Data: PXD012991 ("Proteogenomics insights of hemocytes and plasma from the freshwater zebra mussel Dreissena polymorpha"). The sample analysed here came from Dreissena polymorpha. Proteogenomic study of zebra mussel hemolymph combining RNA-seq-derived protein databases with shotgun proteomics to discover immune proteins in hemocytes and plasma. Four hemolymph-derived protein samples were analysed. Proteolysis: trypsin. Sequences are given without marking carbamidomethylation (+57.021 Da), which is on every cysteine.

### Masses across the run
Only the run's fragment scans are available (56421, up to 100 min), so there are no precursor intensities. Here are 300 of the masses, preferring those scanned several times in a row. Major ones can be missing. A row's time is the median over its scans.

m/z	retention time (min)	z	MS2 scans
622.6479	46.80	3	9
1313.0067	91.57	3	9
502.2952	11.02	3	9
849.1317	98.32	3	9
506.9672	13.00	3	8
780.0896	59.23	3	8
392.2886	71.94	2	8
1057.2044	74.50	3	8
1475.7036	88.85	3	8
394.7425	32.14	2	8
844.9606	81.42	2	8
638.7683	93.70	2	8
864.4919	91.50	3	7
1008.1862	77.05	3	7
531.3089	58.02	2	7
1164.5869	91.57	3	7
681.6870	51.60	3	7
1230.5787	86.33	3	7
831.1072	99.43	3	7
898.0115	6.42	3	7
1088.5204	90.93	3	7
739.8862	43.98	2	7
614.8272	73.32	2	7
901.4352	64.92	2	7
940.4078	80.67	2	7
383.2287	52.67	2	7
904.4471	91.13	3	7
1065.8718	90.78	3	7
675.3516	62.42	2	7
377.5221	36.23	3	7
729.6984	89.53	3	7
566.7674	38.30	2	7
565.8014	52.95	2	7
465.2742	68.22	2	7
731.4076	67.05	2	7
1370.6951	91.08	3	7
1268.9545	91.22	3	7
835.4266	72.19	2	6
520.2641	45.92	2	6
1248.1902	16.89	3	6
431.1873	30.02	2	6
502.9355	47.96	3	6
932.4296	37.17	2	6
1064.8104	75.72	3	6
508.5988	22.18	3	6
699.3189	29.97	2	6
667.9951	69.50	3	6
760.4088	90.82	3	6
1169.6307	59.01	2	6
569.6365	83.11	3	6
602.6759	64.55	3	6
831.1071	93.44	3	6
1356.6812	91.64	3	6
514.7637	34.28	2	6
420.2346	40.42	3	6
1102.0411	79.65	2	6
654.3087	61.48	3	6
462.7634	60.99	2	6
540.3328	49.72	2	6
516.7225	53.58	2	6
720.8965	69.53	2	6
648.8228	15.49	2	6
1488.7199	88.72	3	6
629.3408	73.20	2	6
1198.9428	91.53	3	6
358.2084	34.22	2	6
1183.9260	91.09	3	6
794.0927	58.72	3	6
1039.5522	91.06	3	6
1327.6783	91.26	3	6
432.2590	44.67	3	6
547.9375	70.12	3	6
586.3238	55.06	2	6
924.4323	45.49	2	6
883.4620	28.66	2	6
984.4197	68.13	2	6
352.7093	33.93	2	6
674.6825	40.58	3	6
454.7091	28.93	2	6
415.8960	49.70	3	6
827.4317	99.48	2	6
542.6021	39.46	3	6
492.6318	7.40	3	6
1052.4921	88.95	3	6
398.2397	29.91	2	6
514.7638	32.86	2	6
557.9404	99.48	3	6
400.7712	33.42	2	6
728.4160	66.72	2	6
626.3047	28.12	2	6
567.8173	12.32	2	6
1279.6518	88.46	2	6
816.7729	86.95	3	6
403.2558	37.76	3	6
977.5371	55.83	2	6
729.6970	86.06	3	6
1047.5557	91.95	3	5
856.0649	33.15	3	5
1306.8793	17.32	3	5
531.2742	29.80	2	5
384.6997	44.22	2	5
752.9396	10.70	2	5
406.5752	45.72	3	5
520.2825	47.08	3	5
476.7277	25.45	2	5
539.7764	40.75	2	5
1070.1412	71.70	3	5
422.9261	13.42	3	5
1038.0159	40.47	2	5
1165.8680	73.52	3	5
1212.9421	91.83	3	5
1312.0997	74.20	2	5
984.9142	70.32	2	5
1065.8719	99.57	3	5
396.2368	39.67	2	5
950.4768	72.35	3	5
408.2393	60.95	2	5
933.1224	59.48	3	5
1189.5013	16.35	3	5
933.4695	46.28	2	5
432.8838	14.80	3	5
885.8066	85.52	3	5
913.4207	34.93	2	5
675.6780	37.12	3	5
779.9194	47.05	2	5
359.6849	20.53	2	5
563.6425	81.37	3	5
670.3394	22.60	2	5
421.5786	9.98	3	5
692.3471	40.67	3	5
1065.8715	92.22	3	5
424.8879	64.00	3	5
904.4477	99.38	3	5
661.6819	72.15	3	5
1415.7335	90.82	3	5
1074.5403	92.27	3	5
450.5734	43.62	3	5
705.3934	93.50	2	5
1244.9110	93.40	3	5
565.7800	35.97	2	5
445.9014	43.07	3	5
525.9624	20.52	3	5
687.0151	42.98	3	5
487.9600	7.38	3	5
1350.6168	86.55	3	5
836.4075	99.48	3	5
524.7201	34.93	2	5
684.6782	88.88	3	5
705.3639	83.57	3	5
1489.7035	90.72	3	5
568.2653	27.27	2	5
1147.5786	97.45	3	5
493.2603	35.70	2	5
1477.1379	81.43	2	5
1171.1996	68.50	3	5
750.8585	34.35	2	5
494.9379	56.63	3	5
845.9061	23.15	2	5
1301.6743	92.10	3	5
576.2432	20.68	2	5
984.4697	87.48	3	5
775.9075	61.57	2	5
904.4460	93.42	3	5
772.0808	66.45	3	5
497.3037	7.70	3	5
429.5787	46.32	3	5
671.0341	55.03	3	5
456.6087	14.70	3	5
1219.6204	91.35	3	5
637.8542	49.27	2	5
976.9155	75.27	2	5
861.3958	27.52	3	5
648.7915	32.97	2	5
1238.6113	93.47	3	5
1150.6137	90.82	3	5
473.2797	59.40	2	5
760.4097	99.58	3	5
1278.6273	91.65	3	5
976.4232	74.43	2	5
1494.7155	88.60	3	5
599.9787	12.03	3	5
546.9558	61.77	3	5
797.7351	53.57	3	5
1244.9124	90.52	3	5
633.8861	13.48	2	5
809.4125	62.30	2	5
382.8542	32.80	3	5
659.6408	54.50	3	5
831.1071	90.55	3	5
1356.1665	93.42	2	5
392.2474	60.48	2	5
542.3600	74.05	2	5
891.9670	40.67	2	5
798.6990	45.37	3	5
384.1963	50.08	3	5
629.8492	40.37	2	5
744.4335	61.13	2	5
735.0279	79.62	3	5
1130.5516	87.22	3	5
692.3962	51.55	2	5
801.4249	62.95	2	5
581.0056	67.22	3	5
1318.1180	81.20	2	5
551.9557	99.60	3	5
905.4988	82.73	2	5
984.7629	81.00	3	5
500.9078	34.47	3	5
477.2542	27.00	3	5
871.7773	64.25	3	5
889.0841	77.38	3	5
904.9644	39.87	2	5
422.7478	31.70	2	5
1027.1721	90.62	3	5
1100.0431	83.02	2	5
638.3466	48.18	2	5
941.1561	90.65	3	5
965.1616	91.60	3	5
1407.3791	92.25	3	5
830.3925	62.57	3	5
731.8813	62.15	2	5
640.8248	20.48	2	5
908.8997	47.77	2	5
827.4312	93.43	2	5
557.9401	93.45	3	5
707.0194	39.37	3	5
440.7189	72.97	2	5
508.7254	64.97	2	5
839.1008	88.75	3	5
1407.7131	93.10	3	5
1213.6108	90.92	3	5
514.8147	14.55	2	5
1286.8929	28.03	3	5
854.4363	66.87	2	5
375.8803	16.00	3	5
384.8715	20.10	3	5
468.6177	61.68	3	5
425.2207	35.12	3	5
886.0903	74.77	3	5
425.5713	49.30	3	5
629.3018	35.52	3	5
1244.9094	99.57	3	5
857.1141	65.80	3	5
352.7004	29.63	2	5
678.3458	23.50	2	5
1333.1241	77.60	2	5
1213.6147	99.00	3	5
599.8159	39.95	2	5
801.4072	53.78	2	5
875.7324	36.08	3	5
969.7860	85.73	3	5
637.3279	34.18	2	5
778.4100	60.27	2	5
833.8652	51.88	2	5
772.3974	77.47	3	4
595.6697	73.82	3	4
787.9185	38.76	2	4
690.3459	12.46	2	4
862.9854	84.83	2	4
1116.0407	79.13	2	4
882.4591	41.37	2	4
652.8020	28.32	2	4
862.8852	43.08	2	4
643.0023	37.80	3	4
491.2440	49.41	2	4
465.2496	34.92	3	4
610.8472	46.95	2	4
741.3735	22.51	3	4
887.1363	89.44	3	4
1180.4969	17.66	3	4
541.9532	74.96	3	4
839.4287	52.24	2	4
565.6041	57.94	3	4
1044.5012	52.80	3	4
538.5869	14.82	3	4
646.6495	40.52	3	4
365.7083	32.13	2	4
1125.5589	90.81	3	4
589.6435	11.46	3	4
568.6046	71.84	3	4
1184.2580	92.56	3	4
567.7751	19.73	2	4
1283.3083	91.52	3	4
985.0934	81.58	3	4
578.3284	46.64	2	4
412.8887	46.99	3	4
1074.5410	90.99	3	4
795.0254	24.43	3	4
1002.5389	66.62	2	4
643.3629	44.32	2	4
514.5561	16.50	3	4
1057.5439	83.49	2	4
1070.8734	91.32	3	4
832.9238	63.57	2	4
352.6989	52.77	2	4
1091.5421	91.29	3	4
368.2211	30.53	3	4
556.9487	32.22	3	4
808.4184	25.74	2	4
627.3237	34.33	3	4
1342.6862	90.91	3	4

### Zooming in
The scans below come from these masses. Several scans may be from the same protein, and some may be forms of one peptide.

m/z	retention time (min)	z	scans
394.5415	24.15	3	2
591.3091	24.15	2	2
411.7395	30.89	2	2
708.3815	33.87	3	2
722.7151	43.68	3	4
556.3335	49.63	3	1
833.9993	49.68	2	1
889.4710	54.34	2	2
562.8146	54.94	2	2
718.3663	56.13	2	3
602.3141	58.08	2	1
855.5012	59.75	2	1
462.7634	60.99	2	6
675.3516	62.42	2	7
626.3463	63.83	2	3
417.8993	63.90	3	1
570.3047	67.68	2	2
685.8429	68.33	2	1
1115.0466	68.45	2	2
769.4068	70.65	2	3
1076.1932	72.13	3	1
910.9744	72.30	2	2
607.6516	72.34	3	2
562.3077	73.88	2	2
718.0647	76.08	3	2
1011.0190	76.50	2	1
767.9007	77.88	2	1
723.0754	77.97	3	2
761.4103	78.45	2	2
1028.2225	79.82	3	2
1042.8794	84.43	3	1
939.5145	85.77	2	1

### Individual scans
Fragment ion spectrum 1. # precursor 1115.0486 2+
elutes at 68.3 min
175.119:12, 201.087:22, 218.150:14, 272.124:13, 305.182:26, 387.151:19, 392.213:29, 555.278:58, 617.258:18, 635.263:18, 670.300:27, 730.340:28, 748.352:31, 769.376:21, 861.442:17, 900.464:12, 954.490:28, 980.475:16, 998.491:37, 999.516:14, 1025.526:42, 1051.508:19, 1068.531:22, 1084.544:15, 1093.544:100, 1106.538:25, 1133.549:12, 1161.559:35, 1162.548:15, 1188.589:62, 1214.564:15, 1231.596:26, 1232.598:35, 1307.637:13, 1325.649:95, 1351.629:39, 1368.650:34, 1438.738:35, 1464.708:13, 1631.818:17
Fragment matches:
218.150  y2 +AK
305.182  y3 +S
392.213  y4 +S
555.278  y5 +Y
670.300  y6 +D
769.376  y7 +V
1068.531  y10 +AGK[Carbamyl]
1231.596  y11 +Y
1368.650  y12 +H
201.087  b2 +AE
272.124  b3 +A
387.151  b4 +D
635.263  b6 +FT
748.352  b7 +L
861.442  b8 +I
998.491  b9 +H
1161.559  b10 +Y
1232.598  b11 +A
1051.508  y10-17
1351.629  y12-17
1464.708  y13-17
617.258  b6-18
730.340  b7-18
980.475  b9-18
1106.538  parent-17^2
Potential peptides:
  AEADFTLIHYAGK[Carbamyl]VDYSSAK, high
Source protein: Myosin motor domain-containing protein (DPMN_026642, A0A9D4RDQ0)

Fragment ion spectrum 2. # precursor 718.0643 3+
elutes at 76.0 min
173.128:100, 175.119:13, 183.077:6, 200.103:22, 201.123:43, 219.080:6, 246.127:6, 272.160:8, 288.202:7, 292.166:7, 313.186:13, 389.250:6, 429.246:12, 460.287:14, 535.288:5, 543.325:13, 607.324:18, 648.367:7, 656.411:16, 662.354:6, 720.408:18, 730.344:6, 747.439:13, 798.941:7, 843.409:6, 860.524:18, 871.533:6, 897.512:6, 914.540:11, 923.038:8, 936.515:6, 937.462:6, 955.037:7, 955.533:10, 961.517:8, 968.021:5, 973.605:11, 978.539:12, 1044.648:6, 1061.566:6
Fragment matches:
175.119  y1 +R
288.202  y2 +L
389.250  y3 +T
460.287  y4 +A
607.324  y5 +M[Oxidation]
720.408  y6 +L
978.539  y8 +SK[Carbamyl]
201.123  b2 +TV
272.160  b3 +A
1061.566  b9
543.325  y5-64
656.411  y6-64
914.540  y8-64
961.517  y8-17
968.021  y16-17^2
173.128  a2
200.103  internal AQ
219.080  internal M[Oxidation]A
292.166  internal YK
313.186  internal AQL
Potential peptides:
  TVAQLYKEQLSK[Carbamyl]LM[Oxidation]ATLR, high
Source protein: Myosin motor domain-containing protein (DPMN_026642, A0A9D4RDQ0)

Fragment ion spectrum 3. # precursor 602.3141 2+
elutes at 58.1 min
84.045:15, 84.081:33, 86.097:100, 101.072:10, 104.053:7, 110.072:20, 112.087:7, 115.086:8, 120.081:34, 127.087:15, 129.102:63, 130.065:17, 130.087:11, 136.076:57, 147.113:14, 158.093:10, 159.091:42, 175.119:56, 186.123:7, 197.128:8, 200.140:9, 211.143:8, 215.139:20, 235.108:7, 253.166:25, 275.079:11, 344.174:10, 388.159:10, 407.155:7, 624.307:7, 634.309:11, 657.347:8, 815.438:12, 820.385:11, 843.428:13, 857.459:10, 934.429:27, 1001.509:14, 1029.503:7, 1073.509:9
Fragment matches:
175.119  y1 +R
634.309  y4 +SWW
820.385  y5 +W
934.429  y6 +N
657.347  b5
843.428  b6 +W
1029.503  b7 +W
158.093  y1-17
344.174  y2-17
1073.509  y7-17
253.166  b2-17
1001.509  a7
388.159  internal NWS
86.097  immonium L/I
112.087  immonium R-17
159.091  immonium W
Potential peptides:
  LRNWSWWR, very high
Source protein: Myosin motor domain-containing protein (DPMN_026642, A0A9D4RDQ0)

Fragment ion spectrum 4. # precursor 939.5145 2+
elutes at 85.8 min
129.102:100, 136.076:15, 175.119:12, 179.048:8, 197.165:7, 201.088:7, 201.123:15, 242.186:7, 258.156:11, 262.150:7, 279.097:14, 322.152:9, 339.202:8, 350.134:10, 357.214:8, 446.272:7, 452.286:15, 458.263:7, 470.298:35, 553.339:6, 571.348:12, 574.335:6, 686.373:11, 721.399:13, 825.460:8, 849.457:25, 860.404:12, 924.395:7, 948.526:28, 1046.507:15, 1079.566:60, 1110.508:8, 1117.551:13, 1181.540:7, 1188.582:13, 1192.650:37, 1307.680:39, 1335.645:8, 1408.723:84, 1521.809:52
Fragment matches:
175.119  y1 +R
262.150  y2 +S
446.272  y4 +AL
574.335  y5 +Q
721.399  y6 +F
849.457  y7 +Q
948.526  y8 +V
1079.566  y9 +M
1192.650  y10 +I
1307.680  y11 +D
1408.723  y12 +T
1521.809  y13 +L
825.460  y14^2 +K
357.214  b3 +DLK
470.298  b4 +L
571.348  b5 +T
686.373  b6 +D
339.202  b3-18
452.286  b4-18
553.339  b5-18
201.123  a2
242.186  internal LK
458.263  internal KLTD
Potential peptides:
  DLKLTDIMVQFQALSR, very high
Source protein: Myosin motor domain-containing protein (DPMN_026642, A0A9D4RDQ0)

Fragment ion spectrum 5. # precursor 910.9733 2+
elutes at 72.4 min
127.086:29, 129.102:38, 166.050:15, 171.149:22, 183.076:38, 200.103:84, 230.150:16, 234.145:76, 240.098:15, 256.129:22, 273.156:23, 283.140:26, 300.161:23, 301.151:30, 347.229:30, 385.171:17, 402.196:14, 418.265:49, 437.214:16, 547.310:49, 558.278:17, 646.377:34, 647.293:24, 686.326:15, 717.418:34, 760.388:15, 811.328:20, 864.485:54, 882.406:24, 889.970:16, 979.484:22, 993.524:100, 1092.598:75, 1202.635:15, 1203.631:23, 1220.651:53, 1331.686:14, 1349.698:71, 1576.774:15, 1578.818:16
Fragment matches:
234.145  y2 +SK
347.229  y3 +I
418.265  y4 +A
547.310  y5 +E
646.377  y6 +V
717.418  y7 +A
864.485  y8 +F
993.524  y9 +E
1092.598  y10 +V
1220.651  y11 +Q
1349.698  y12 +E
200.103  b2 +AQ
301.151  b3 +T
129.102  y1-18
1202.635  y11-18
1203.631  y11-17
1331.686  y12-18
183.076  b2-17
283.140  b3-18
273.156  a3
402.196  internal TK[Carbamyl]E
Potential peptides:
  AQTK[Carbamyl]EQVEFAVEAISK, high
Source protein: Myosin motor domain-containing protein (DPMN_026642, A0A9D4RDQ0)

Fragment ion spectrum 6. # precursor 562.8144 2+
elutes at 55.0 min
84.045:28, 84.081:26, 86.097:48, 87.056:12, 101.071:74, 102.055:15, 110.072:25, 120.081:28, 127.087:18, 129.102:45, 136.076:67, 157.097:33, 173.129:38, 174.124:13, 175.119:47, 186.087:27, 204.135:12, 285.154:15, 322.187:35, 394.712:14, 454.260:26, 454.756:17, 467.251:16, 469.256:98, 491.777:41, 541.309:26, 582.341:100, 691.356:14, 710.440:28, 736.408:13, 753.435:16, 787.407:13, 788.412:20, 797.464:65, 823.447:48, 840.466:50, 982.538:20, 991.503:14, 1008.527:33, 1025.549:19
Fragment matches:
175.119  y1 +R
322.187  y2 +F
469.256  y3 +F
582.341  y4 +I
753.435  y5 +K[Carbamyl]
840.466  y6 +S
1025.549  y8 +GQ
157.097  b2 +VG
285.154  b3 +Q
736.408  y5-17
823.447  y6-17
1008.527  y8-17
467.251  b8-17^2
129.102  a2
186.087  internal GQ
84.045  immonium Q-17
86.097  immonium L/I
101.071  immonium Q
120.081  immonium F
Potential peptides:
  VGQSK[Carbamyl]IFFR, high
Source protein: Myosin motor domain-containing protein (DPMN_026642, A0A9D4RDQ0)

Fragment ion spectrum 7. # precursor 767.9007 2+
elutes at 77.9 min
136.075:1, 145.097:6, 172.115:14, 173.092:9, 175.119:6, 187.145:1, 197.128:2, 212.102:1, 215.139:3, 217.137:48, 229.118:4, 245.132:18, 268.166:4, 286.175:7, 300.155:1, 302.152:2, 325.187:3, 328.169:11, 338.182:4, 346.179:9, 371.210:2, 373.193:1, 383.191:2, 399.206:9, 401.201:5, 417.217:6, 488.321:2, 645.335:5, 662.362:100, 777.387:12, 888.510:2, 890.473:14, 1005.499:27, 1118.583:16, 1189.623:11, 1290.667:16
Fragment matches:
175.119  y1 +R
338.182  y2 +Y
662.362  y5 +PNL
777.387  y6 +D
890.473  y7 +L
1005.499  y8 +D
1118.583  y9 +L
1189.623  y10 +A
1290.667  y11 +T
245.132  b2 +MI
346.179  b3 +T
417.217  b4 +A
328.169  b3-18
399.206  b4-18
217.137  a2
145.097  internal TA-28
173.092  internal TA
187.145  internal IT-28
197.128  internal IT-18
212.102  internal PN
215.139  internal IT
229.118  internal LD
268.166  internal ITA-18
286.175  internal ITA
300.155  internal ALD
325.187  internal PNL
401.201  internal TALD
136.075  immonium Y
Potential peptides:
  MITALDLDPNLYR, very high
Source protein: Myosin motor domain-containing protein (DPMN_026642, A0A9D4RDQ0)

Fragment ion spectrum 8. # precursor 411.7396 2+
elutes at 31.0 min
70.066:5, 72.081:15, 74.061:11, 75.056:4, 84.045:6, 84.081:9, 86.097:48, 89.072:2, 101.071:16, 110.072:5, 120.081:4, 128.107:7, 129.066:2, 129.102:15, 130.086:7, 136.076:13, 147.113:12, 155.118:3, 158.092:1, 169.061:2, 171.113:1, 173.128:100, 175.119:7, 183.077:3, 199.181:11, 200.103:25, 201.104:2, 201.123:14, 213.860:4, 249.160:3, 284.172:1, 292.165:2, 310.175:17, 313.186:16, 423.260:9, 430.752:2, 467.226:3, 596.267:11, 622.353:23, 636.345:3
Fragment matches:
147.113  y1 +K
310.175  y2 +Y
423.260  y3 +L
622.353  y5 +AQ
201.123  b2 +TV
129.102  y1-18
130.086  y1-17
292.165  y2-18
74.061  a1
173.128  a2
171.113  internal VA
200.103  internal AQ
313.186  internal AQL
72.081  immonium V
84.045  immonium Q-17
84.081  immonium K-17
86.097  immonium L/I
101.071  immonium Q
136.076  immonium Y
201.104  internal AQ+i
Potential peptides:
  TVAQLYK, very high
Source protein: Myosin motor domain-containing protein (DPMN_026642, A0A9D4RDQ0)

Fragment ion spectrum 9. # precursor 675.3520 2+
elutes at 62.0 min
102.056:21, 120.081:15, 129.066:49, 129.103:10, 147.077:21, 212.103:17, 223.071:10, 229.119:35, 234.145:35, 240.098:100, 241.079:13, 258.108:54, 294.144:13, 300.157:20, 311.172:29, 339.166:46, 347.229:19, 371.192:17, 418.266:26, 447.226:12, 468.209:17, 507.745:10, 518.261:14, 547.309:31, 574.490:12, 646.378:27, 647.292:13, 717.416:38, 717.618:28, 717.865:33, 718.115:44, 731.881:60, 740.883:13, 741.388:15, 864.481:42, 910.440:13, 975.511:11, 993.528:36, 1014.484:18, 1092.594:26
Compared with scan 5, this peptide measures about 471.24 Da lighter. Recurring here: that scan's y3, y4, y5, y6, y7, y8, y9 and y10.
Fragment matches:
234.145  y2 +SK
347.229  y3 +I
418.266  y4 +A
547.309  y5 +E
646.378  y6 +V
717.416  y7 +A
864.481  y8 +F
993.528  y9 +E
1092.594  y10 +V
258.108  b2 +EQ
129.103  y1-18
975.511  y9-18
240.098  b2-18
241.079  b2-17
339.166  b3-18
468.209  b4-18
102.056  a1
229.119  internal VE
300.157  internal AVE
371.192  internal AVEA
447.226  internal VEFA
120.081  immonium F
Potential peptides:
  EQVEFAVEAISK, very high
Source protein: Myosin motor domain-containing protein (DPMN_026642, A0A9D4RDQ0)

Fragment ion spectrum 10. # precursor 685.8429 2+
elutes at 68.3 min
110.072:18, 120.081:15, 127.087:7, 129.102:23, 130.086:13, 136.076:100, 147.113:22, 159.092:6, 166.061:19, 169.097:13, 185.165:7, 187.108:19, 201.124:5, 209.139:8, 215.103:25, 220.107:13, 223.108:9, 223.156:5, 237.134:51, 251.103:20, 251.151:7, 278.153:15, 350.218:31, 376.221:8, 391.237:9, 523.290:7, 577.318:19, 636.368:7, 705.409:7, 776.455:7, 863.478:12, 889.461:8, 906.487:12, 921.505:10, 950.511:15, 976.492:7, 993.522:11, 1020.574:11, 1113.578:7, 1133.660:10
Fragment matches: -
Potential peptides: not identified

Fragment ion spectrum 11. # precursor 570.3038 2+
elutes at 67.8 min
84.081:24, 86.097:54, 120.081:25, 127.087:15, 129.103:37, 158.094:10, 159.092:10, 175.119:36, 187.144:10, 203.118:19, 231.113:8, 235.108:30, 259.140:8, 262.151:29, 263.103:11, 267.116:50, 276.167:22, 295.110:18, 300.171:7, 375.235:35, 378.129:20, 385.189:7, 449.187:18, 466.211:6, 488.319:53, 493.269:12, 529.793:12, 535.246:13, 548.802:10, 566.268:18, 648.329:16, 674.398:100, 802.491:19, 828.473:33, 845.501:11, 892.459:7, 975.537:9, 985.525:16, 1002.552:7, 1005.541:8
Fragment matches:
175.119  y1 +R
276.167  y2 +T
375.235  y3 +V
488.319  y4 +L
674.398  y5 +W
845.501  y6 +K[Carbamyl]
295.110  b2 +M[Oxidation]F
466.211  b3 +K[Carbamyl]
158.094  y1-17
259.140  y2-17
828.473  y6-17
975.537  y7-17
231.113  b2-64
449.187  b3-17
267.116  a2
300.171  internal WL
86.097  immonium L/I
120.081  immonium F
159.092  immonium W
Potential peptides:
  M[Oxidation]FK[Carbamyl]WLVTR, high
Source protein: Myosin motor domain-containing protein (DPMN_026642, A0A9D4RDQ0)

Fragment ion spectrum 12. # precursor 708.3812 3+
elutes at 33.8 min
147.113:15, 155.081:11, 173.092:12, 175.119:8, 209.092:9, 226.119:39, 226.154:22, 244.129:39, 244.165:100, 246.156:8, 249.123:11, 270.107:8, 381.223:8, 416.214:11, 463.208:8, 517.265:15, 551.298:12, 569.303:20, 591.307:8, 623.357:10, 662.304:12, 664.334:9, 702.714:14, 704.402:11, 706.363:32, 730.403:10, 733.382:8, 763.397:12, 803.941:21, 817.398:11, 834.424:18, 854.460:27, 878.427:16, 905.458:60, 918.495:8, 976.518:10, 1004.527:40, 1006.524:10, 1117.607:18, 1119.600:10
Fragment matches:
147.113  y1 +K
244.165  y2 +P
381.223  y3 +H
569.303  y5 +ST
706.363  y6 +H
834.424  y7 +Q
905.458  y8 +A
1004.527  y9 +V
1117.607  y10 +L
623.357  y11^2 +K
730.403  y13^2 +VD
803.941  y14^2 +F
854.460  y15^2 +T
173.092  b2 +AT
416.214  b4 +DK
517.265  b5 +T
664.334  b6 +F
763.397  b7 +V
878.427  b8 +D
1006.524  b9 +K
1119.600  b10 +L
226.154  y2-18
551.298  y5-18
817.398  y7-17
155.081  b2-18
270.107  b3-18
244.129  internal DK
249.123  internal TF
463.208  internal HSTH
Potential peptides:
  ATDKTFVDKLVAQHSTHPK, very high
Source protein: Myosin motor domain-containing protein (DPMN_026642, A0A9D4RDQ0)

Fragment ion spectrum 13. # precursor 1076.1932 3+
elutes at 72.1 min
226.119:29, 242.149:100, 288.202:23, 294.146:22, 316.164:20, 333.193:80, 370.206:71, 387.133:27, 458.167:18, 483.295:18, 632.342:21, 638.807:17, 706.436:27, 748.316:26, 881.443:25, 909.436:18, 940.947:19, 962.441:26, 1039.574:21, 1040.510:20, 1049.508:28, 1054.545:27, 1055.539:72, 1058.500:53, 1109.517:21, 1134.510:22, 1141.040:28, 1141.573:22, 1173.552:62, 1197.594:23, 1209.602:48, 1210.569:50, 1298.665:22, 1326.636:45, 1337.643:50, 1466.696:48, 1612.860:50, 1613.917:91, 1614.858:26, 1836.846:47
Fragment matches:
333.193  y2 +WK
632.342  y5 +GIE
1337.643  y10
1466.696  y11 +E
1049.508  y16^2
1173.552  y18^2 +TM[Oxidation]
242.149  b2 +LQ
370.206  b3 +Q
483.295  b4 +L
638.807  b10^2
1326.636  b21^2
316.164  y2-17
1040.510  y16-18^2
Potential peptides:
  LQQLFNHTM[Oxidation]FILEQ[Deamidated]EEYQREGIEWK, moderate
  LQQLFNHTM[Oxidation]FILEQEEYQ[Deamidated]REGIEWK, very low
  LQQLFNHTM[Oxidation]FILEQEEYQREGIEWK at M+1, very low
Source protein: Myosin motor domain-containing protein (DPMN_026642, A0A9D4RDQ0)

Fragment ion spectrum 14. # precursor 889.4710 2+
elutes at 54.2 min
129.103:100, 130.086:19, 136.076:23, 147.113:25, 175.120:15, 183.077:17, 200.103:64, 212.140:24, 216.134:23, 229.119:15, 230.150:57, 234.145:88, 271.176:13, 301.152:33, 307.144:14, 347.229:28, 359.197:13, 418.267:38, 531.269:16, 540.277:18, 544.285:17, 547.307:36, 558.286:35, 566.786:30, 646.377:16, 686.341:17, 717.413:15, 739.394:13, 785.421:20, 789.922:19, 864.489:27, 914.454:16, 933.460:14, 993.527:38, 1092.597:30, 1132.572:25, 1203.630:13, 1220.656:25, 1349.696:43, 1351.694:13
Relative to scan 5, this peptide measures about 43.00 Da lighter. Shared peaks include that scan's y5, y6, y7, y8, y9, y10, y11 and y12.
Fragment matches:
147.113  y1 +K
234.145  y2 +S
347.229  y3 +I
418.267  y4 +A
547.307  y5 +E
646.377  y6 +V
717.413  y7 +A
864.489  y8 +F
993.527  y9 +E
1092.597  y10 +V
1220.656  y11 +Q
1349.696  y12 +E
739.394  y13^2 +K
789.922  y14^2 +T
200.103  b2 +AQ
301.152  b3 +T
558.286  b5 +KE
686.341  b6 +Q
785.421  b7 +V
914.454  b8 +E
531.269  b9^2 +F
1132.572  b10 +A
566.786  b10^2
129.103  y1-18
130.086  y1-17
216.134  y2-18
1203.630  y11-17
183.077  b2-17
540.277  b5-18
212.140  internal TK-18
229.119  internal VE
230.150  internal TK
Potential peptides:
  AQTKEQVEFAVEAISK, very high
Source protein: Myosin motor domain-containing protein (DPMN_026642, A0A9D4RDQ0)

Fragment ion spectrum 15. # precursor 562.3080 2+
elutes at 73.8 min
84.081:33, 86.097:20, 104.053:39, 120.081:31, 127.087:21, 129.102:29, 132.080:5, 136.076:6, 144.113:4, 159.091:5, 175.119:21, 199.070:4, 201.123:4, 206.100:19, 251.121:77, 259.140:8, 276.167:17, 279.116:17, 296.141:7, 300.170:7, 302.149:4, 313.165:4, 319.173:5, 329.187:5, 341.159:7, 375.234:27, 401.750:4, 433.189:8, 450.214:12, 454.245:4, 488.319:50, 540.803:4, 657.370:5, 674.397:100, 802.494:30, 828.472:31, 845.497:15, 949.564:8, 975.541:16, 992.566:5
Compared with scan 11, this peptide measures about 15.99 Da lighter. The peaks in common include scan 11's y1, y2, y3, y4, y5 and y6. Moved by the same mass: scan 11's b2 to 279.116, b3 to 450.214.
Fragment matches:
175.119  y1 +R
276.167  y2 +T
375.234  y3 +V
488.319  y4 +L
674.397  y5 +W
845.497  y6 +K[Carbamyl]
992.566  y7 +F
279.116  b2 +MF
450.214  b3 +K[Carbamyl]
259.140  y2-17
657.370  y5-17
329.187  y5-17^2
828.472  y6-17
975.541  y7-17
433.189  b3-17
251.121  a2
201.123  internal VT
300.170  internal WL
86.097  immonium L/I
104.053  immonium M
120.081  immonium F
159.091  immonium W
Potential peptides:
  MFK[Carbamyl]WLVTR, high
Source protein: Myosin motor domain-containing protein (DPMN_026642, A0A9D4RDQ0)

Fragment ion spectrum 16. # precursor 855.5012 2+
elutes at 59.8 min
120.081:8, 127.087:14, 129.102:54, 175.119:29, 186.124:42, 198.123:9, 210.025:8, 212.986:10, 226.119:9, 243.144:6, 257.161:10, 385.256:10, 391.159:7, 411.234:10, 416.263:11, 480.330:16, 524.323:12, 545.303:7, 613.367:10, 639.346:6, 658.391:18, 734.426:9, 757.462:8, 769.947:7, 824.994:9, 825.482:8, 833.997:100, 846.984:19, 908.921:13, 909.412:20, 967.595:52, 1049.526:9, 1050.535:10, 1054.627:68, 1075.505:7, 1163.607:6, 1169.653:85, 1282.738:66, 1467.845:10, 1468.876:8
Fragment matches:
175.119  y1 +R
416.263  y3 +QL
545.303  y4 +E
658.391  y5 +L
757.462  y6 +V
967.595  y8 +PL
1054.627  y9 +S
1169.653  y10 +D
1282.738  y11 +I
1467.845  y13 +GK
734.426  y13^2
769.947  y14^2 +A
243.144  b2 +K[Carbamyl]A
226.119  b2-17
411.234  b4-17
524.323  b5-17
639.346  b6-17
846.984  parent-17^2
186.124  internal GK
257.161  internal AGK
Potential peptides:
  K[Carbamyl]AGKIDSPLVLEQLR, low
  [Carbamyl]-KAGKIDSPLVLEQLR, very low
Too few site-determining ions to place the modification firmly.
Source protein: Myosin motor domain-containing protein (DPMN_026642, A0A9D4RDQ0)

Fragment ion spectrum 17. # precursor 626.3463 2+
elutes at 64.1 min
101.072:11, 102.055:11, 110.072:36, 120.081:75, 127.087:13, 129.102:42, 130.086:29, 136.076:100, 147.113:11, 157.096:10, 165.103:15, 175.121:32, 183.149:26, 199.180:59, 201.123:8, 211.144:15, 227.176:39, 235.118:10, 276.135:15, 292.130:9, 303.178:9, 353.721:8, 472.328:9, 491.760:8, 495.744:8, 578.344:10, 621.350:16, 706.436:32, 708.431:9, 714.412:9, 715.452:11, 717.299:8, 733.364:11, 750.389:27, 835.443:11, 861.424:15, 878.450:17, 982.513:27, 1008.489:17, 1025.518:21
Fragment matches:
175.121  y1 +R
303.178  y2 +Q
621.350  y4 +FK[Carbamyl]
750.389  y5 +E
878.450  y6 +Q
1025.518  y7 +F
227.176  b2 +IL
733.364  y5-17
861.424  y6-17
1008.489  y7-17
199.180  a2
101.072  immonium Q
102.055  immonium E
120.081  immonium F
Potential peptides:
  ILFQEFK[Carbamyl]QR, high
Source protein: Myosin motor domain-containing protein (DPMN_026642, A0A9D4RDQ0)

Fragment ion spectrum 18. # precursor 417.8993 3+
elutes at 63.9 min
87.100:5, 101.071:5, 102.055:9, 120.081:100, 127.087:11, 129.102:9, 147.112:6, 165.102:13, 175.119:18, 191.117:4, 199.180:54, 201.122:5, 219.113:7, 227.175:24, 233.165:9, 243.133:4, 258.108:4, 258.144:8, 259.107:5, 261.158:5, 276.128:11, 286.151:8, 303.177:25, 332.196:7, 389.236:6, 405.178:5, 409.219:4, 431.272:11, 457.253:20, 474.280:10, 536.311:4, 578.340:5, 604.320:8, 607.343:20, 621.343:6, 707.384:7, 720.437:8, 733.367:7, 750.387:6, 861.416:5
The same neutral mass as scan 17, in a different charge state and at about the same time. Recurring here: that scan's b2, y1, y2, y4 and y5.
Fragment matches:
175.119  y1 +R
303.177  y2 +Q
474.280  y3 +K[Carbamyl]
621.343  y4 +F
750.387  y5 +E
227.175  b2 +IL
286.151  y2-17
457.253  y3-17
604.320  y4-17
733.367  y5-17
861.416  y6-17
199.180  a2
233.165  internal LF-28
258.108  internal QE
261.158  internal LF
405.178  internal FQE
101.071  immonium Q
102.055  immonium E
120.081  immonium F
Potential peptides:
  ILFQEFK[Carbamyl]QR, high
Source protein: Myosin motor domain-containing protein (DPMN_026642, A0A9D4RDQ0)

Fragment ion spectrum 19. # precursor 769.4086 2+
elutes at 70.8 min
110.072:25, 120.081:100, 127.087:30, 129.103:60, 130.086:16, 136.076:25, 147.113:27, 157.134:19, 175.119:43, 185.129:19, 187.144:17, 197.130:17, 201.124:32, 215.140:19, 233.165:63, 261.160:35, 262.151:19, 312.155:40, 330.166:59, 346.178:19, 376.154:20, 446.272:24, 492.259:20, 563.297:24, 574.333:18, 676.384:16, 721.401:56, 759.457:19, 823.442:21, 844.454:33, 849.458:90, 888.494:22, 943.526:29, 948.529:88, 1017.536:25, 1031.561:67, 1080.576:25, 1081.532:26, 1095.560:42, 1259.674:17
Relative to scan 4, this peptide measures about 340.21 Da lighter. The peaks in common include scan 4's y1, y2, y4, y5, y6, y7 and y8.
Fragment matches:
175.119  y1 +R
262.151  y2 +S
446.272  y4 +AL
574.333  y5 +Q
721.401  y6 +F
849.458  y7 +Q
948.529  y8 +V
1095.560  y9 +M[Oxidation]
215.140  b2 +LT
330.166  b3 +D
1031.561  y9-64
1259.674  y11-64
197.130  b2-18
312.155  b3-18
187.144  a2
157.134  internal AL-28
185.129  internal AL
201.124  internal LS
376.154  internal DIM[Oxidation]
120.081  immonium F
Potential peptides:
  LTDIM[Oxidation]VQFQALSR, very high
Source protein: Myosin motor domain-containing protein (DPMN_026642, A0A9D4RDQ0)

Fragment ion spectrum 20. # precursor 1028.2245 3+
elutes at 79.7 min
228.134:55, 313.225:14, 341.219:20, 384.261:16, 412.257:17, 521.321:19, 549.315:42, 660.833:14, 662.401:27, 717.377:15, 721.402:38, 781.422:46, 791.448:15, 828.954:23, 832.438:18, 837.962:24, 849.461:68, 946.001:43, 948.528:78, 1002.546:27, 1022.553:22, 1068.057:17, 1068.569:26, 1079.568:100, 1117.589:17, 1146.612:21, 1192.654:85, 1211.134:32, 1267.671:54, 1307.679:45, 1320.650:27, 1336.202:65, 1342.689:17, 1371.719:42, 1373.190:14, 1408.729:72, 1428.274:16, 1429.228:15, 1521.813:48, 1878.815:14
Against scan 4, the neutral mass is about 1204.64 Da heavier. Shared peaks include scan 4's y6, y7, y8, y9, y10, y11, y12 and y13.
Fragment matches:
721.402  y6
849.461  y7 +Q
948.528  y8 +V
1079.568  y9 +M
1192.654  y10 +I
1307.679  y11 +D
1408.729  y12 +T
1521.813  y13 +L
1146.612  y19^2
1211.134  y20^2 +E
1267.671  y21^2 +L
1336.202  y22^2 +H
1371.719  y23^2 +A
1428.274  y24^2 +L
228.134  b3 +AGV
341.219  b4 +L
412.257  b5 +A
549.315  b6 +H
662.401  b7 +L
791.448  b8 +E
1320.650  b12
660.833  b12^2
717.377  b13^2 +L
781.422  b14^2 +K
837.962  b15^2 +L
946.001  b17^2 +TD
1002.546  b18^2 +I
1068.057  b19^2 +M
1117.589  b20^2 +V
832.438  y7-17
828.954  b15-18^2
313.225  a4
384.261  a5
521.321  a6
1022.553  parent-17^3
Potential peptides:
  AGVLAHLEEERDLKLTDIMVQFQALSR, high
Source protein: Myosin motor domain-containing protein (DPMN_026642, A0A9D4RDQ0)

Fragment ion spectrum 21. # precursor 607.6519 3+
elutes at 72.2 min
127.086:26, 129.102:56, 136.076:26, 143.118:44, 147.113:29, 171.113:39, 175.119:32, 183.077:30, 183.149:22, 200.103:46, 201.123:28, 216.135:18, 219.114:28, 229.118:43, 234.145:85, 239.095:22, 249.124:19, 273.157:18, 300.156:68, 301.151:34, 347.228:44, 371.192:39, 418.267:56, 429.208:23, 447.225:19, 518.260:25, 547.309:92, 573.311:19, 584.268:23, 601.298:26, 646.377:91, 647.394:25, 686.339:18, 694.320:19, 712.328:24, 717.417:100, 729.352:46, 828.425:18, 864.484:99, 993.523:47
Same neutral mass as scan 5, in a different charge state and at about the same time. Recurring here: that scan's y2, y3, y4, y5, y6, y7, y8 and y9.
Fragment matches:
147.113  y1 +K
234.145  y2 +S
347.228  y3 +I
418.267  y4 +A
547.309  y5 +E
646.377  y6 +V
717.417  y7 +A
864.484  y8 +F
993.523  y9 +E
200.103  b2 +AQ
301.151  b3 +T
601.298  b5 +K[Carbamyl]E
729.352  b6 +Q
828.425  b7 +V
129.102  y1-18
216.135  y2-18
201.123  y4-17^2
183.077  b2-17
584.268  b5-17
712.328  b6-17
273.157  a3
143.118  internal AV-28
171.113  internal AV
219.114  internal FA
229.118  internal VE
300.156  internal AVE
371.192  internal AVEA
429.208  internal K[Carbamyl]EQ
447.225  internal VEFA
Potential peptides:
  AQTK[Carbamyl]EQVEFAVEAISK, high
Source protein: Myosin motor domain-containing protein (DPMN_026642, A0A9D4RDQ0)

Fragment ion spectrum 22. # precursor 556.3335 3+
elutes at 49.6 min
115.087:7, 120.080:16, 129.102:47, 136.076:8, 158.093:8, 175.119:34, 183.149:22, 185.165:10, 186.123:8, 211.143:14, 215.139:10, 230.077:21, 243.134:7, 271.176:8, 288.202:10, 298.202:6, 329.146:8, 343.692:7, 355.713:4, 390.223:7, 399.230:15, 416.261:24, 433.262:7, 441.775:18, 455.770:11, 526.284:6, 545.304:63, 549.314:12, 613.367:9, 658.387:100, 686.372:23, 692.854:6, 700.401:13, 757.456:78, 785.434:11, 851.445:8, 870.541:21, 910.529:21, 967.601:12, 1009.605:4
Fragment matches:
175.119  y1 +R
288.202  y2 +L
416.261  y3 +Q
545.304  y4 +E
658.387  y5 +L
757.456  y6 +V
870.541  y7 +L
967.601  y8 +P
613.367  b6
700.401  b7 +S
399.230  b8^2 +P
910.529  b9 +L
455.770  b9^2
1009.605  b10 +V
158.093  y1-17
271.176  y2-17
120.080  b3-18^2
390.223  b8-18^2
183.149  internal PL-28
186.123  internal GK
211.143  internal PL
215.139  internal LE-28
243.134  internal LE
Potential peptides:
  KAGKIDSPLVLEQLR, very high
Source protein: Myosin motor domain-containing protein (DPMN_026642, A0A9D4RDQ0)

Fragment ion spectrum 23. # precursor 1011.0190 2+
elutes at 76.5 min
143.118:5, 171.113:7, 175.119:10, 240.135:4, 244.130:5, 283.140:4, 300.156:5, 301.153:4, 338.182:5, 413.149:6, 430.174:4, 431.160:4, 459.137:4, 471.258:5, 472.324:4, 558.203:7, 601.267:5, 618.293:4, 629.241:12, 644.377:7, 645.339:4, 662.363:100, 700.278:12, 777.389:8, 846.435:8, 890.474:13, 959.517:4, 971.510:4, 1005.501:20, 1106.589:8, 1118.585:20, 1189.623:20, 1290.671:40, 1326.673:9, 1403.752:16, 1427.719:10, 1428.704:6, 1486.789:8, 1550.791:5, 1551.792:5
Relative to scan 7, the neutral mass is about 486.24 Da heavier. Recurring here: scan 7's y2, y5, y6, y7, y8, y9, y10 and y11.
Fragment matches:
175.119  y1 +R
338.182  y2 +Y
662.363  y5 +PNL
777.389  y6 +D
890.474  y7 +L
1005.501  y8 +D
1118.585  y9 +L
1189.623  y10 +A
1290.671  y11 +T
1403.752  y12 +I
1550.791  y13 +M[Oxidation]
171.113  b2 +AV
300.156  b3 +E
471.258  b4 +K[Carbamyl]
618.293  b5 +M[Oxidation]
645.339  y5-17
1486.789  y13-64
601.267  b5-17
143.118  a2
283.140  internal EK[Carbamyl]-18
301.153  internal EK[Carbamyl]
1551.792  y13+i
Potential peptides:
  AVEK[Carbamyl]M[Oxidation]ITALDLDPNLYR, high
Source protein: Myosin motor domain-containing protein (DPMN_026642, A0A9D4RDQ0)

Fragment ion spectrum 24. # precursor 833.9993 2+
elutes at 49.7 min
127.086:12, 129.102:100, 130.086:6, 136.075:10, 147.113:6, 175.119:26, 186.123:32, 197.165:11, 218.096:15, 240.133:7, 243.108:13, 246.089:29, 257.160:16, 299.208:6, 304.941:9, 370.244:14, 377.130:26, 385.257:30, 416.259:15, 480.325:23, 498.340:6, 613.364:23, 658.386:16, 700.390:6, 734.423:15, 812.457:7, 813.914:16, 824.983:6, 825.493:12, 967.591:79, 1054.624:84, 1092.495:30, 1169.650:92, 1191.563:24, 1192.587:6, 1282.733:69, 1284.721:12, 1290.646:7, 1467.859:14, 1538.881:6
The same neutral mass as scan 22, at another charge and at about the same time. Shared peaks include that scan's b6, b7, y1, y3, y5 and y8.
Fragment matches:
175.119  y1 +R
416.259  y3 +QL
658.386  y5 +LE
967.591  y8 +PLV
1054.624  y9 +S
1169.650  y10 +D
1282.733  y11 +I
1467.859  y13 +GK
734.423  y13^2
1538.881  y14 +A
257.160  b3 +KAG
385.257  b4 +K
498.340  b5 +I
613.364  b6 +D
700.390  b7 +S
240.133  b3-17
480.325  b5-18
824.983  parent-18^2
186.123  internal GK
299.208  internal GKI
370.244  internal AGKI
Potential peptides:
  KAGKIDSPLVLEQLR, very high
Source protein: Myosin motor domain-containing protein (DPMN_026642, A0A9D4RDQ0)

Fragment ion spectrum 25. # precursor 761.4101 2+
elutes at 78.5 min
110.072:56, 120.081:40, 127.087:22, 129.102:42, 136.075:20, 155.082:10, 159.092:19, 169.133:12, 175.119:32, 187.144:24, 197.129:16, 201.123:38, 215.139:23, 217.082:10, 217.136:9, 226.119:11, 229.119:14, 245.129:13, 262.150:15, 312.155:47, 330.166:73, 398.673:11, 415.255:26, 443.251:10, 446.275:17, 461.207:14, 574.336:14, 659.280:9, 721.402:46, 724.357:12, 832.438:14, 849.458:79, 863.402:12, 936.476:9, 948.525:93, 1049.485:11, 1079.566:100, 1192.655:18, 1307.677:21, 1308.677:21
Relative to scan 19, the neutral mass is about 16.00 Da lighter. Shared peaks include that scan's b3, y1, y2, y4, y5, y6, y7 and y8. Shifted by that mass: scan 19's y9 to 1079.566.
Fragment matches:
175.119  y1 +R
262.150  y2 +S
446.275  y4 +AL
574.336  y5 +Q
721.402  y6 +F
849.458  y7 +Q
948.525  y8 +V
1079.566  y9 +M
1192.655  y10 +I
1307.677  y11 +D
215.139  b2 +LT
330.166  b3 +D
443.251  b4 +I
832.438  y7-17
197.129  b2-18
312.155  b3-18
187.144  a2
415.255  a4
201.123  internal LS
217.082  internal TD
229.119  internal DI
461.207  internal TDIM
120.081  immonium F
1308.677  y11+i
Potential peptides:
  LTDIMVQFQALSR, very high
Source protein: Myosin motor domain-containing protein (DPMN_026642, A0A9D4RDQ0)

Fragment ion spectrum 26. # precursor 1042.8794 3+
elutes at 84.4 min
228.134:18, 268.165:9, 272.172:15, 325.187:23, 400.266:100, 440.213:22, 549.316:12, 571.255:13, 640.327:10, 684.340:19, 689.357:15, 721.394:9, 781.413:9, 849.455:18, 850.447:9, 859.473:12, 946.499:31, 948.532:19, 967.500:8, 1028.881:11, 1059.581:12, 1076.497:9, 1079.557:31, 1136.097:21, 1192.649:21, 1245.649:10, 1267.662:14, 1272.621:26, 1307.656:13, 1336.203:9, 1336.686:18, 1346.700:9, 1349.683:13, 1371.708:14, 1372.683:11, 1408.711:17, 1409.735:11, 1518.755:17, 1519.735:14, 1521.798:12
Fragment matches: -
Potential peptides: no reliable match

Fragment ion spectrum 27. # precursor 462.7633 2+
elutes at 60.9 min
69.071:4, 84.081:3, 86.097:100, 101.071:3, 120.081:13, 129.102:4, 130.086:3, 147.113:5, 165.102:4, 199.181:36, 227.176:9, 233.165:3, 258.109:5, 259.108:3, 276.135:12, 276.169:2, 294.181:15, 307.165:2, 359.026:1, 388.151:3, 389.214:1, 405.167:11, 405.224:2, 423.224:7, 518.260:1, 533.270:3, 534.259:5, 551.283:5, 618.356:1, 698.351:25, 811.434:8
Compared with scan 18, this peptide measures about 327.16 Da lighter. Shared peaks include scan 18's b2. Moved by the same mass: scan 18's y3 to 147.113 (y1 here), y4 to 294.181 (y2 here), y5 to 423.224 (y3 here).
Fragment matches:
147.113  y1 +K
294.181  y2 +F
423.224  y3 +E
551.283  y4 +Q
698.351  y5 +F
811.434  y6 +L
227.176  b2 +IL
129.102  y1-18
130.086  y1-17
276.169  y2-18
533.270  y4-18
534.259  y4-17
199.181  a2
258.109  internal QE
276.135  internal FQ
518.260  internal LFQE
84.081  immonium K-17
86.097  immonium L/I
101.071  immonium Q
120.081  immonium F
Potential peptides:
  ILFQEFK, very high
Source protein: Myosin motor domain-containing protein (DPMN_026642, A0A9D4RDQ0)

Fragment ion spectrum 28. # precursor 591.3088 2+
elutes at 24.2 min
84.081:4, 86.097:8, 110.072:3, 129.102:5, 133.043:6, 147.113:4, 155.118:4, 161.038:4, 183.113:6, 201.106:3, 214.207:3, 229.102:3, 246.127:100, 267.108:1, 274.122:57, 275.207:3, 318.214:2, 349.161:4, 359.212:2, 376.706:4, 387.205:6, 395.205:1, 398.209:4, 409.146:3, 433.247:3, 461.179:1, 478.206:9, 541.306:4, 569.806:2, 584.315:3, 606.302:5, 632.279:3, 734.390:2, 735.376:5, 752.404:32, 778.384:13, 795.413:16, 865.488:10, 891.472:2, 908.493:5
Fragment matches:
147.113  y1 +K
318.214  y2 +K[Carbamyl]
584.315  y4 +HE
795.413  y6 +PN
398.209  y6^2
908.493  y7 +I
274.122  b2 +CI
387.205  b3 +I
129.102  y1-18
778.384  y6-17
891.472  y7-17
133.043  a1
246.127  a2
359.212  a3
267.108  internal HE
349.161  internal PNH
478.206  internal PNHE
84.081  immonium K-17
86.097  immonium L/I
110.072  immonium H
Potential peptides:
  CIIPNHEK[Carbamyl]K, high
Source protein: Myosin motor domain-containing protein (DPMN_026642, A0A9D4RDQ0)

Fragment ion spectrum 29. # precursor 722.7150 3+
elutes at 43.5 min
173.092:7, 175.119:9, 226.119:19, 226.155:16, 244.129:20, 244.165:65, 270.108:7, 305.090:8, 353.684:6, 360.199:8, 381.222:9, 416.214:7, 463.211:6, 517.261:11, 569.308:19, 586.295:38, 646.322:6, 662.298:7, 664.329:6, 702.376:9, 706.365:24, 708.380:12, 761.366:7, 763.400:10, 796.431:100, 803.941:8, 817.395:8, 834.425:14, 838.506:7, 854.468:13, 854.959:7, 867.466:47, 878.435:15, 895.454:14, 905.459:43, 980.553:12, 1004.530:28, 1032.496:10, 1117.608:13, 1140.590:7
Relative to scan 12, the neutral mass is about 43.00 Da heavier. Recurring here: that scan's y2, y3, y5, y6, y7, y8, y9 and y10.
Fragment matches:
244.165  y2 +PK
381.222  y3 +H
569.308  y5 +ST
706.365  y6 +H
353.684  y6^2
834.425  y7 +Q
905.459  y8 +A
1004.530  y9 +V
1117.608  y10 +L
702.376  y12^2 +DK[Carbamyl]
173.092  b2 +AT
416.214  b4 +DK
517.261  b5 +T
664.329  b6 +F
763.400  b7 +V
878.435  b8 +D
226.155  y2-18
817.395  y7-17
270.108  b3-18
646.322  b6-18
1032.496  b9-17
244.129  internal DK
Potential peptides:
  ATDKTFVDK[Carbamyl]LVAQHSTHPK, high
Source protein: Myosin motor domain-containing protein (DPMN_026642, A0A9D4RDQ0)

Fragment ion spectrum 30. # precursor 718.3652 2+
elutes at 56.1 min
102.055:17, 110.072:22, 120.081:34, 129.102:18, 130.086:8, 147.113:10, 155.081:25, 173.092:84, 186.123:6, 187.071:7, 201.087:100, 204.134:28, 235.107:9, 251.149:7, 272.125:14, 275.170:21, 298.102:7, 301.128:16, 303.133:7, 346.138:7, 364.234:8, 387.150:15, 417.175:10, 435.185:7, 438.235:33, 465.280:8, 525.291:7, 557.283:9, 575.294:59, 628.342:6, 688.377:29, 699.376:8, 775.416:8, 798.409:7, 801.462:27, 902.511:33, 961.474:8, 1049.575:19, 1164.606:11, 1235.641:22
Compared with scan 1, this peptide measures about 793.37 Da lighter. Shared peaks include that scan's b2, b3 and b4. Shifted by that mass: scan 1's y10 to 275.170 (y3 here), y11 to 438.235 (y4 here), y12 to 575.294 (y5 here).
Fragment matches:
147.113  y1 +K
204.134  y2 +G
275.170  y3 +A
438.235  y4 +Y
575.294  y5 +H
688.377  y6 +I
801.462  y7 +L
902.511  y8 +T
1049.575  y9 +F
525.291  y9^2
1164.606  y10 +D
1235.641  y11 +A
201.087  b2 +AE
272.125  b3 +A
387.150  b4 +D
129.102  y1-18
130.086  y1-17
186.123  y2-18
173.092  a2
187.071  internal AD
235.107  internal YA
251.149  internal IH
301.128  internal HY
364.234  internal LIH
435.185  internal ADFT
465.280  internal TLIH
102.055  immonium E
110.072  immonium H
120.081  immonium F
Potential peptides:
  AEADFTLIHYAGK, very high
Source protein: Myosin motor domain-containing protein (DPMN_026642, A0A9D4RDQ0)

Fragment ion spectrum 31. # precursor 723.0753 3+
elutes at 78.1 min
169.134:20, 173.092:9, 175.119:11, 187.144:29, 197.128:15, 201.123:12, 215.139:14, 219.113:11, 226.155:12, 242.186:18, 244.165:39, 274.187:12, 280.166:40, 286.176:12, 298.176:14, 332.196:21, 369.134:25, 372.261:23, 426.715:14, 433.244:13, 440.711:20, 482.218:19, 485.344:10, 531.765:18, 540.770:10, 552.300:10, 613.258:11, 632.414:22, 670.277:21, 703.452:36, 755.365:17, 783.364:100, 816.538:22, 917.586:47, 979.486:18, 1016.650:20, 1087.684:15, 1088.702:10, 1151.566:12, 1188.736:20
Fragment matches:
244.165  y2 +PK
372.261  y3 +K
485.344  y4 +L
632.414  y5 +F
703.452  y6 +A
816.538  y7 +L
917.586  y8 +T
1016.650  y9 +V
1087.684  y10 +A
1188.736  y11 +T
369.134  b3 +ACH
482.218  b4 +L
613.258  b5 +M
670.277  b6 +G
783.364  b7 +L
440.711  b8^2 +P
979.486  b9 +V
540.770  b10^2 +T
1151.566  b11 +A
226.155  y2-18
531.765  b10-18^2
755.365  a7
169.134  internal PV-28
173.092  internal TA
187.144  internal TL-28
197.128  internal PV
201.123  internal VT
215.139  internal TL
219.113  internal AF
242.186  internal LK
280.166  internal PVT-18
286.176  internal TLA
298.176  internal PVT
332.196  internal LAF
433.244  internal TLAF
Potential peptides:
  ACHLMGLPVTAVTLAFLKPK, very high
Source protein: Myosin motor domain-containing protein (DPMN_026642, A0A9D4RDQ0)

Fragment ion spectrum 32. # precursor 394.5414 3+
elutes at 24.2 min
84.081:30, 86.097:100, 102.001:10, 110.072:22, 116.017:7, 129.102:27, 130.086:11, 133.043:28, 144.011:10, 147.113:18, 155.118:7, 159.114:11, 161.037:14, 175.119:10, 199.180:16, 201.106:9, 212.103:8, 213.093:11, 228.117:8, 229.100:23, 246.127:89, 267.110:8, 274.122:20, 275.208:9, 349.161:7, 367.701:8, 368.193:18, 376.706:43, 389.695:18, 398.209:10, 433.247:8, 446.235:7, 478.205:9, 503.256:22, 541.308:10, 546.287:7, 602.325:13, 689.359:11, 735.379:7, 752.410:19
Fragment matches: -
Potential peptides: none found

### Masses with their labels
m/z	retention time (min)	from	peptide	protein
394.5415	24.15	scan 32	unlabelled	-
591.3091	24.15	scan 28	CIIPNHEK[Carbamyl]K	Myosin motor domain-containing protein (A0A9D4RDQ0)
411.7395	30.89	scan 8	TVAQLYK	Myosin motor domain-containing protein (A0A9D4RDQ0)
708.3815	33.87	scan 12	ATDKTFVDKLVAQHSTHPK	Myosin motor domain-containing protein (A0A9D4RDQ0)
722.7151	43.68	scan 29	ATDKTFVDK[Carbamyl]LVAQHSTHPK	Myosin motor domain-containing protein (A0A9D4RDQ0)
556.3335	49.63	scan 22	KAGKIDSPLVLEQLR	Myosin motor domain-containing protein (A0A9D4RDQ0)
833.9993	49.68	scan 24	KAGKIDSPLVLEQLR	Myosin motor domain-containing protein (A0A9D4RDQ0)
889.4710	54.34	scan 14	AQTKEQVEFAVEAISK	Myosin motor domain-containing protein (A0A9D4RDQ0)
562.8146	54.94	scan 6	VGQSK[Carbamyl]IFFR	Myosin motor domain-containing protein (A0A9D4RDQ0)
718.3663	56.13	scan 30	AEADFTLIHYAGK	Myosin motor domain-containing protein (A0A9D4RDQ0)
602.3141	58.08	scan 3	LRNWSWWR	Myosin motor domain-containing protein (A0A9D4RDQ0)
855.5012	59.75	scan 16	K[Carbamyl]AGKIDSPLVLEQLR (site uncertain)	Myosin motor domain-containing protein (A0A9D4RDQ0)
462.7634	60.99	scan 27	ILFQEFK	Myosin motor domain-containing protein (A0A9D4RDQ0)
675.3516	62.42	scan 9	EQVEFAVEAISK	Myosin motor domain-containing protein (A0A9D4RDQ0)
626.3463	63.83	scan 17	ILFQEFK[Carbamyl]QR	Myosin motor domain-containing protein (A0A9D4RDQ0)
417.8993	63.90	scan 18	ILFQEFK[Carbamyl]QR	Myosin motor domain-containing protein (A0A9D4RDQ0)
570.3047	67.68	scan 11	M[Oxidation]FK[Carbamyl]WLVTR	Myosin motor domain-containing protein (A0A9D4RDQ0)
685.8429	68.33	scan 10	unlabelled	-
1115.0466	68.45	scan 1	AEADFTLIHYAGK[Carbamyl]VDYSSAK	Myosin motor domain-containing protein (A0A9D4RDQ0)
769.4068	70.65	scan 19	LTDIM[Oxidation]VQFQALSR	Myosin motor domain-containing protein (A0A9D4RDQ0)
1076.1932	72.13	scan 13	LQQLFNHTM[Oxidation]FILEQ[Deamidated]EEYQREGIEWK (modification uncertain)	Myosin motor domain-containing protein (A0A9D4RDQ0)
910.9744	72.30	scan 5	AQTK[Carbamyl]EQVEFAVEAISK	Myosin motor domain-containing protein (A0A9D4RDQ0)
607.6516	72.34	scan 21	AQTK[Carbamyl]EQVEFAVEAISK	Myosin motor domain-containing protein (A0A9D4RDQ0)
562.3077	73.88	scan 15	MFK[Carbamyl]WLVTR	Myosin motor domain-containing protein (A0A9D4RDQ0)
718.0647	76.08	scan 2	TVAQLYKEQLSK[Carbamyl]LM[Oxidation]ATLR	Myosin motor domain-containing protein (A0A9D4RDQ0)
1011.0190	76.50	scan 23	AVEK[Carbamyl]M[Oxidation]ITALDLDPNLYR	Myosin motor domain-containing protein (A0A9D4RDQ0)
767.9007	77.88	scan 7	MITALDLDPNLYR	Myosin motor domain-containing protein (A0A9D4RDQ0)
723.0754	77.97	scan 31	ACHLMGLPVTAVTLAFLKPK	Myosin motor domain-containing protein (A0A9D4RDQ0)
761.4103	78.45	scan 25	LTDIMVQFQALSR	Myosin motor domain-containing protein (A0A9D4RDQ0)
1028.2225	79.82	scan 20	AGVLAHLEEERDLKLTDIMVQFQALSR	Myosin motor domain-containing protein (A0A9D4RDQ0)
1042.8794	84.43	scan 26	unlabelled	-
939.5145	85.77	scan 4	DLKLTDIMVQFQALSR	Myosin motor domain-containing protein (A0A9D4RDQ0)

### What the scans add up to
- Scans 1, 2, 3, 4, 5, 6, 7, 8, 9, 11, 12, 13, 14, 15, 16, 17, 18, 19, 20, 21, 22, 23, 24, 25, 27, 28, 29, 30 and 31: 21 peptides of Myosin motor domain-containing protein (DPMN_026642, A0A9D4RDQ0). These scans cover residues 282-301, 312-327, 333-340, 384-408, 442-460, 468-487, 545-562, 571-593, 612-620, 639-691 and 722-729 of its 1856 residues.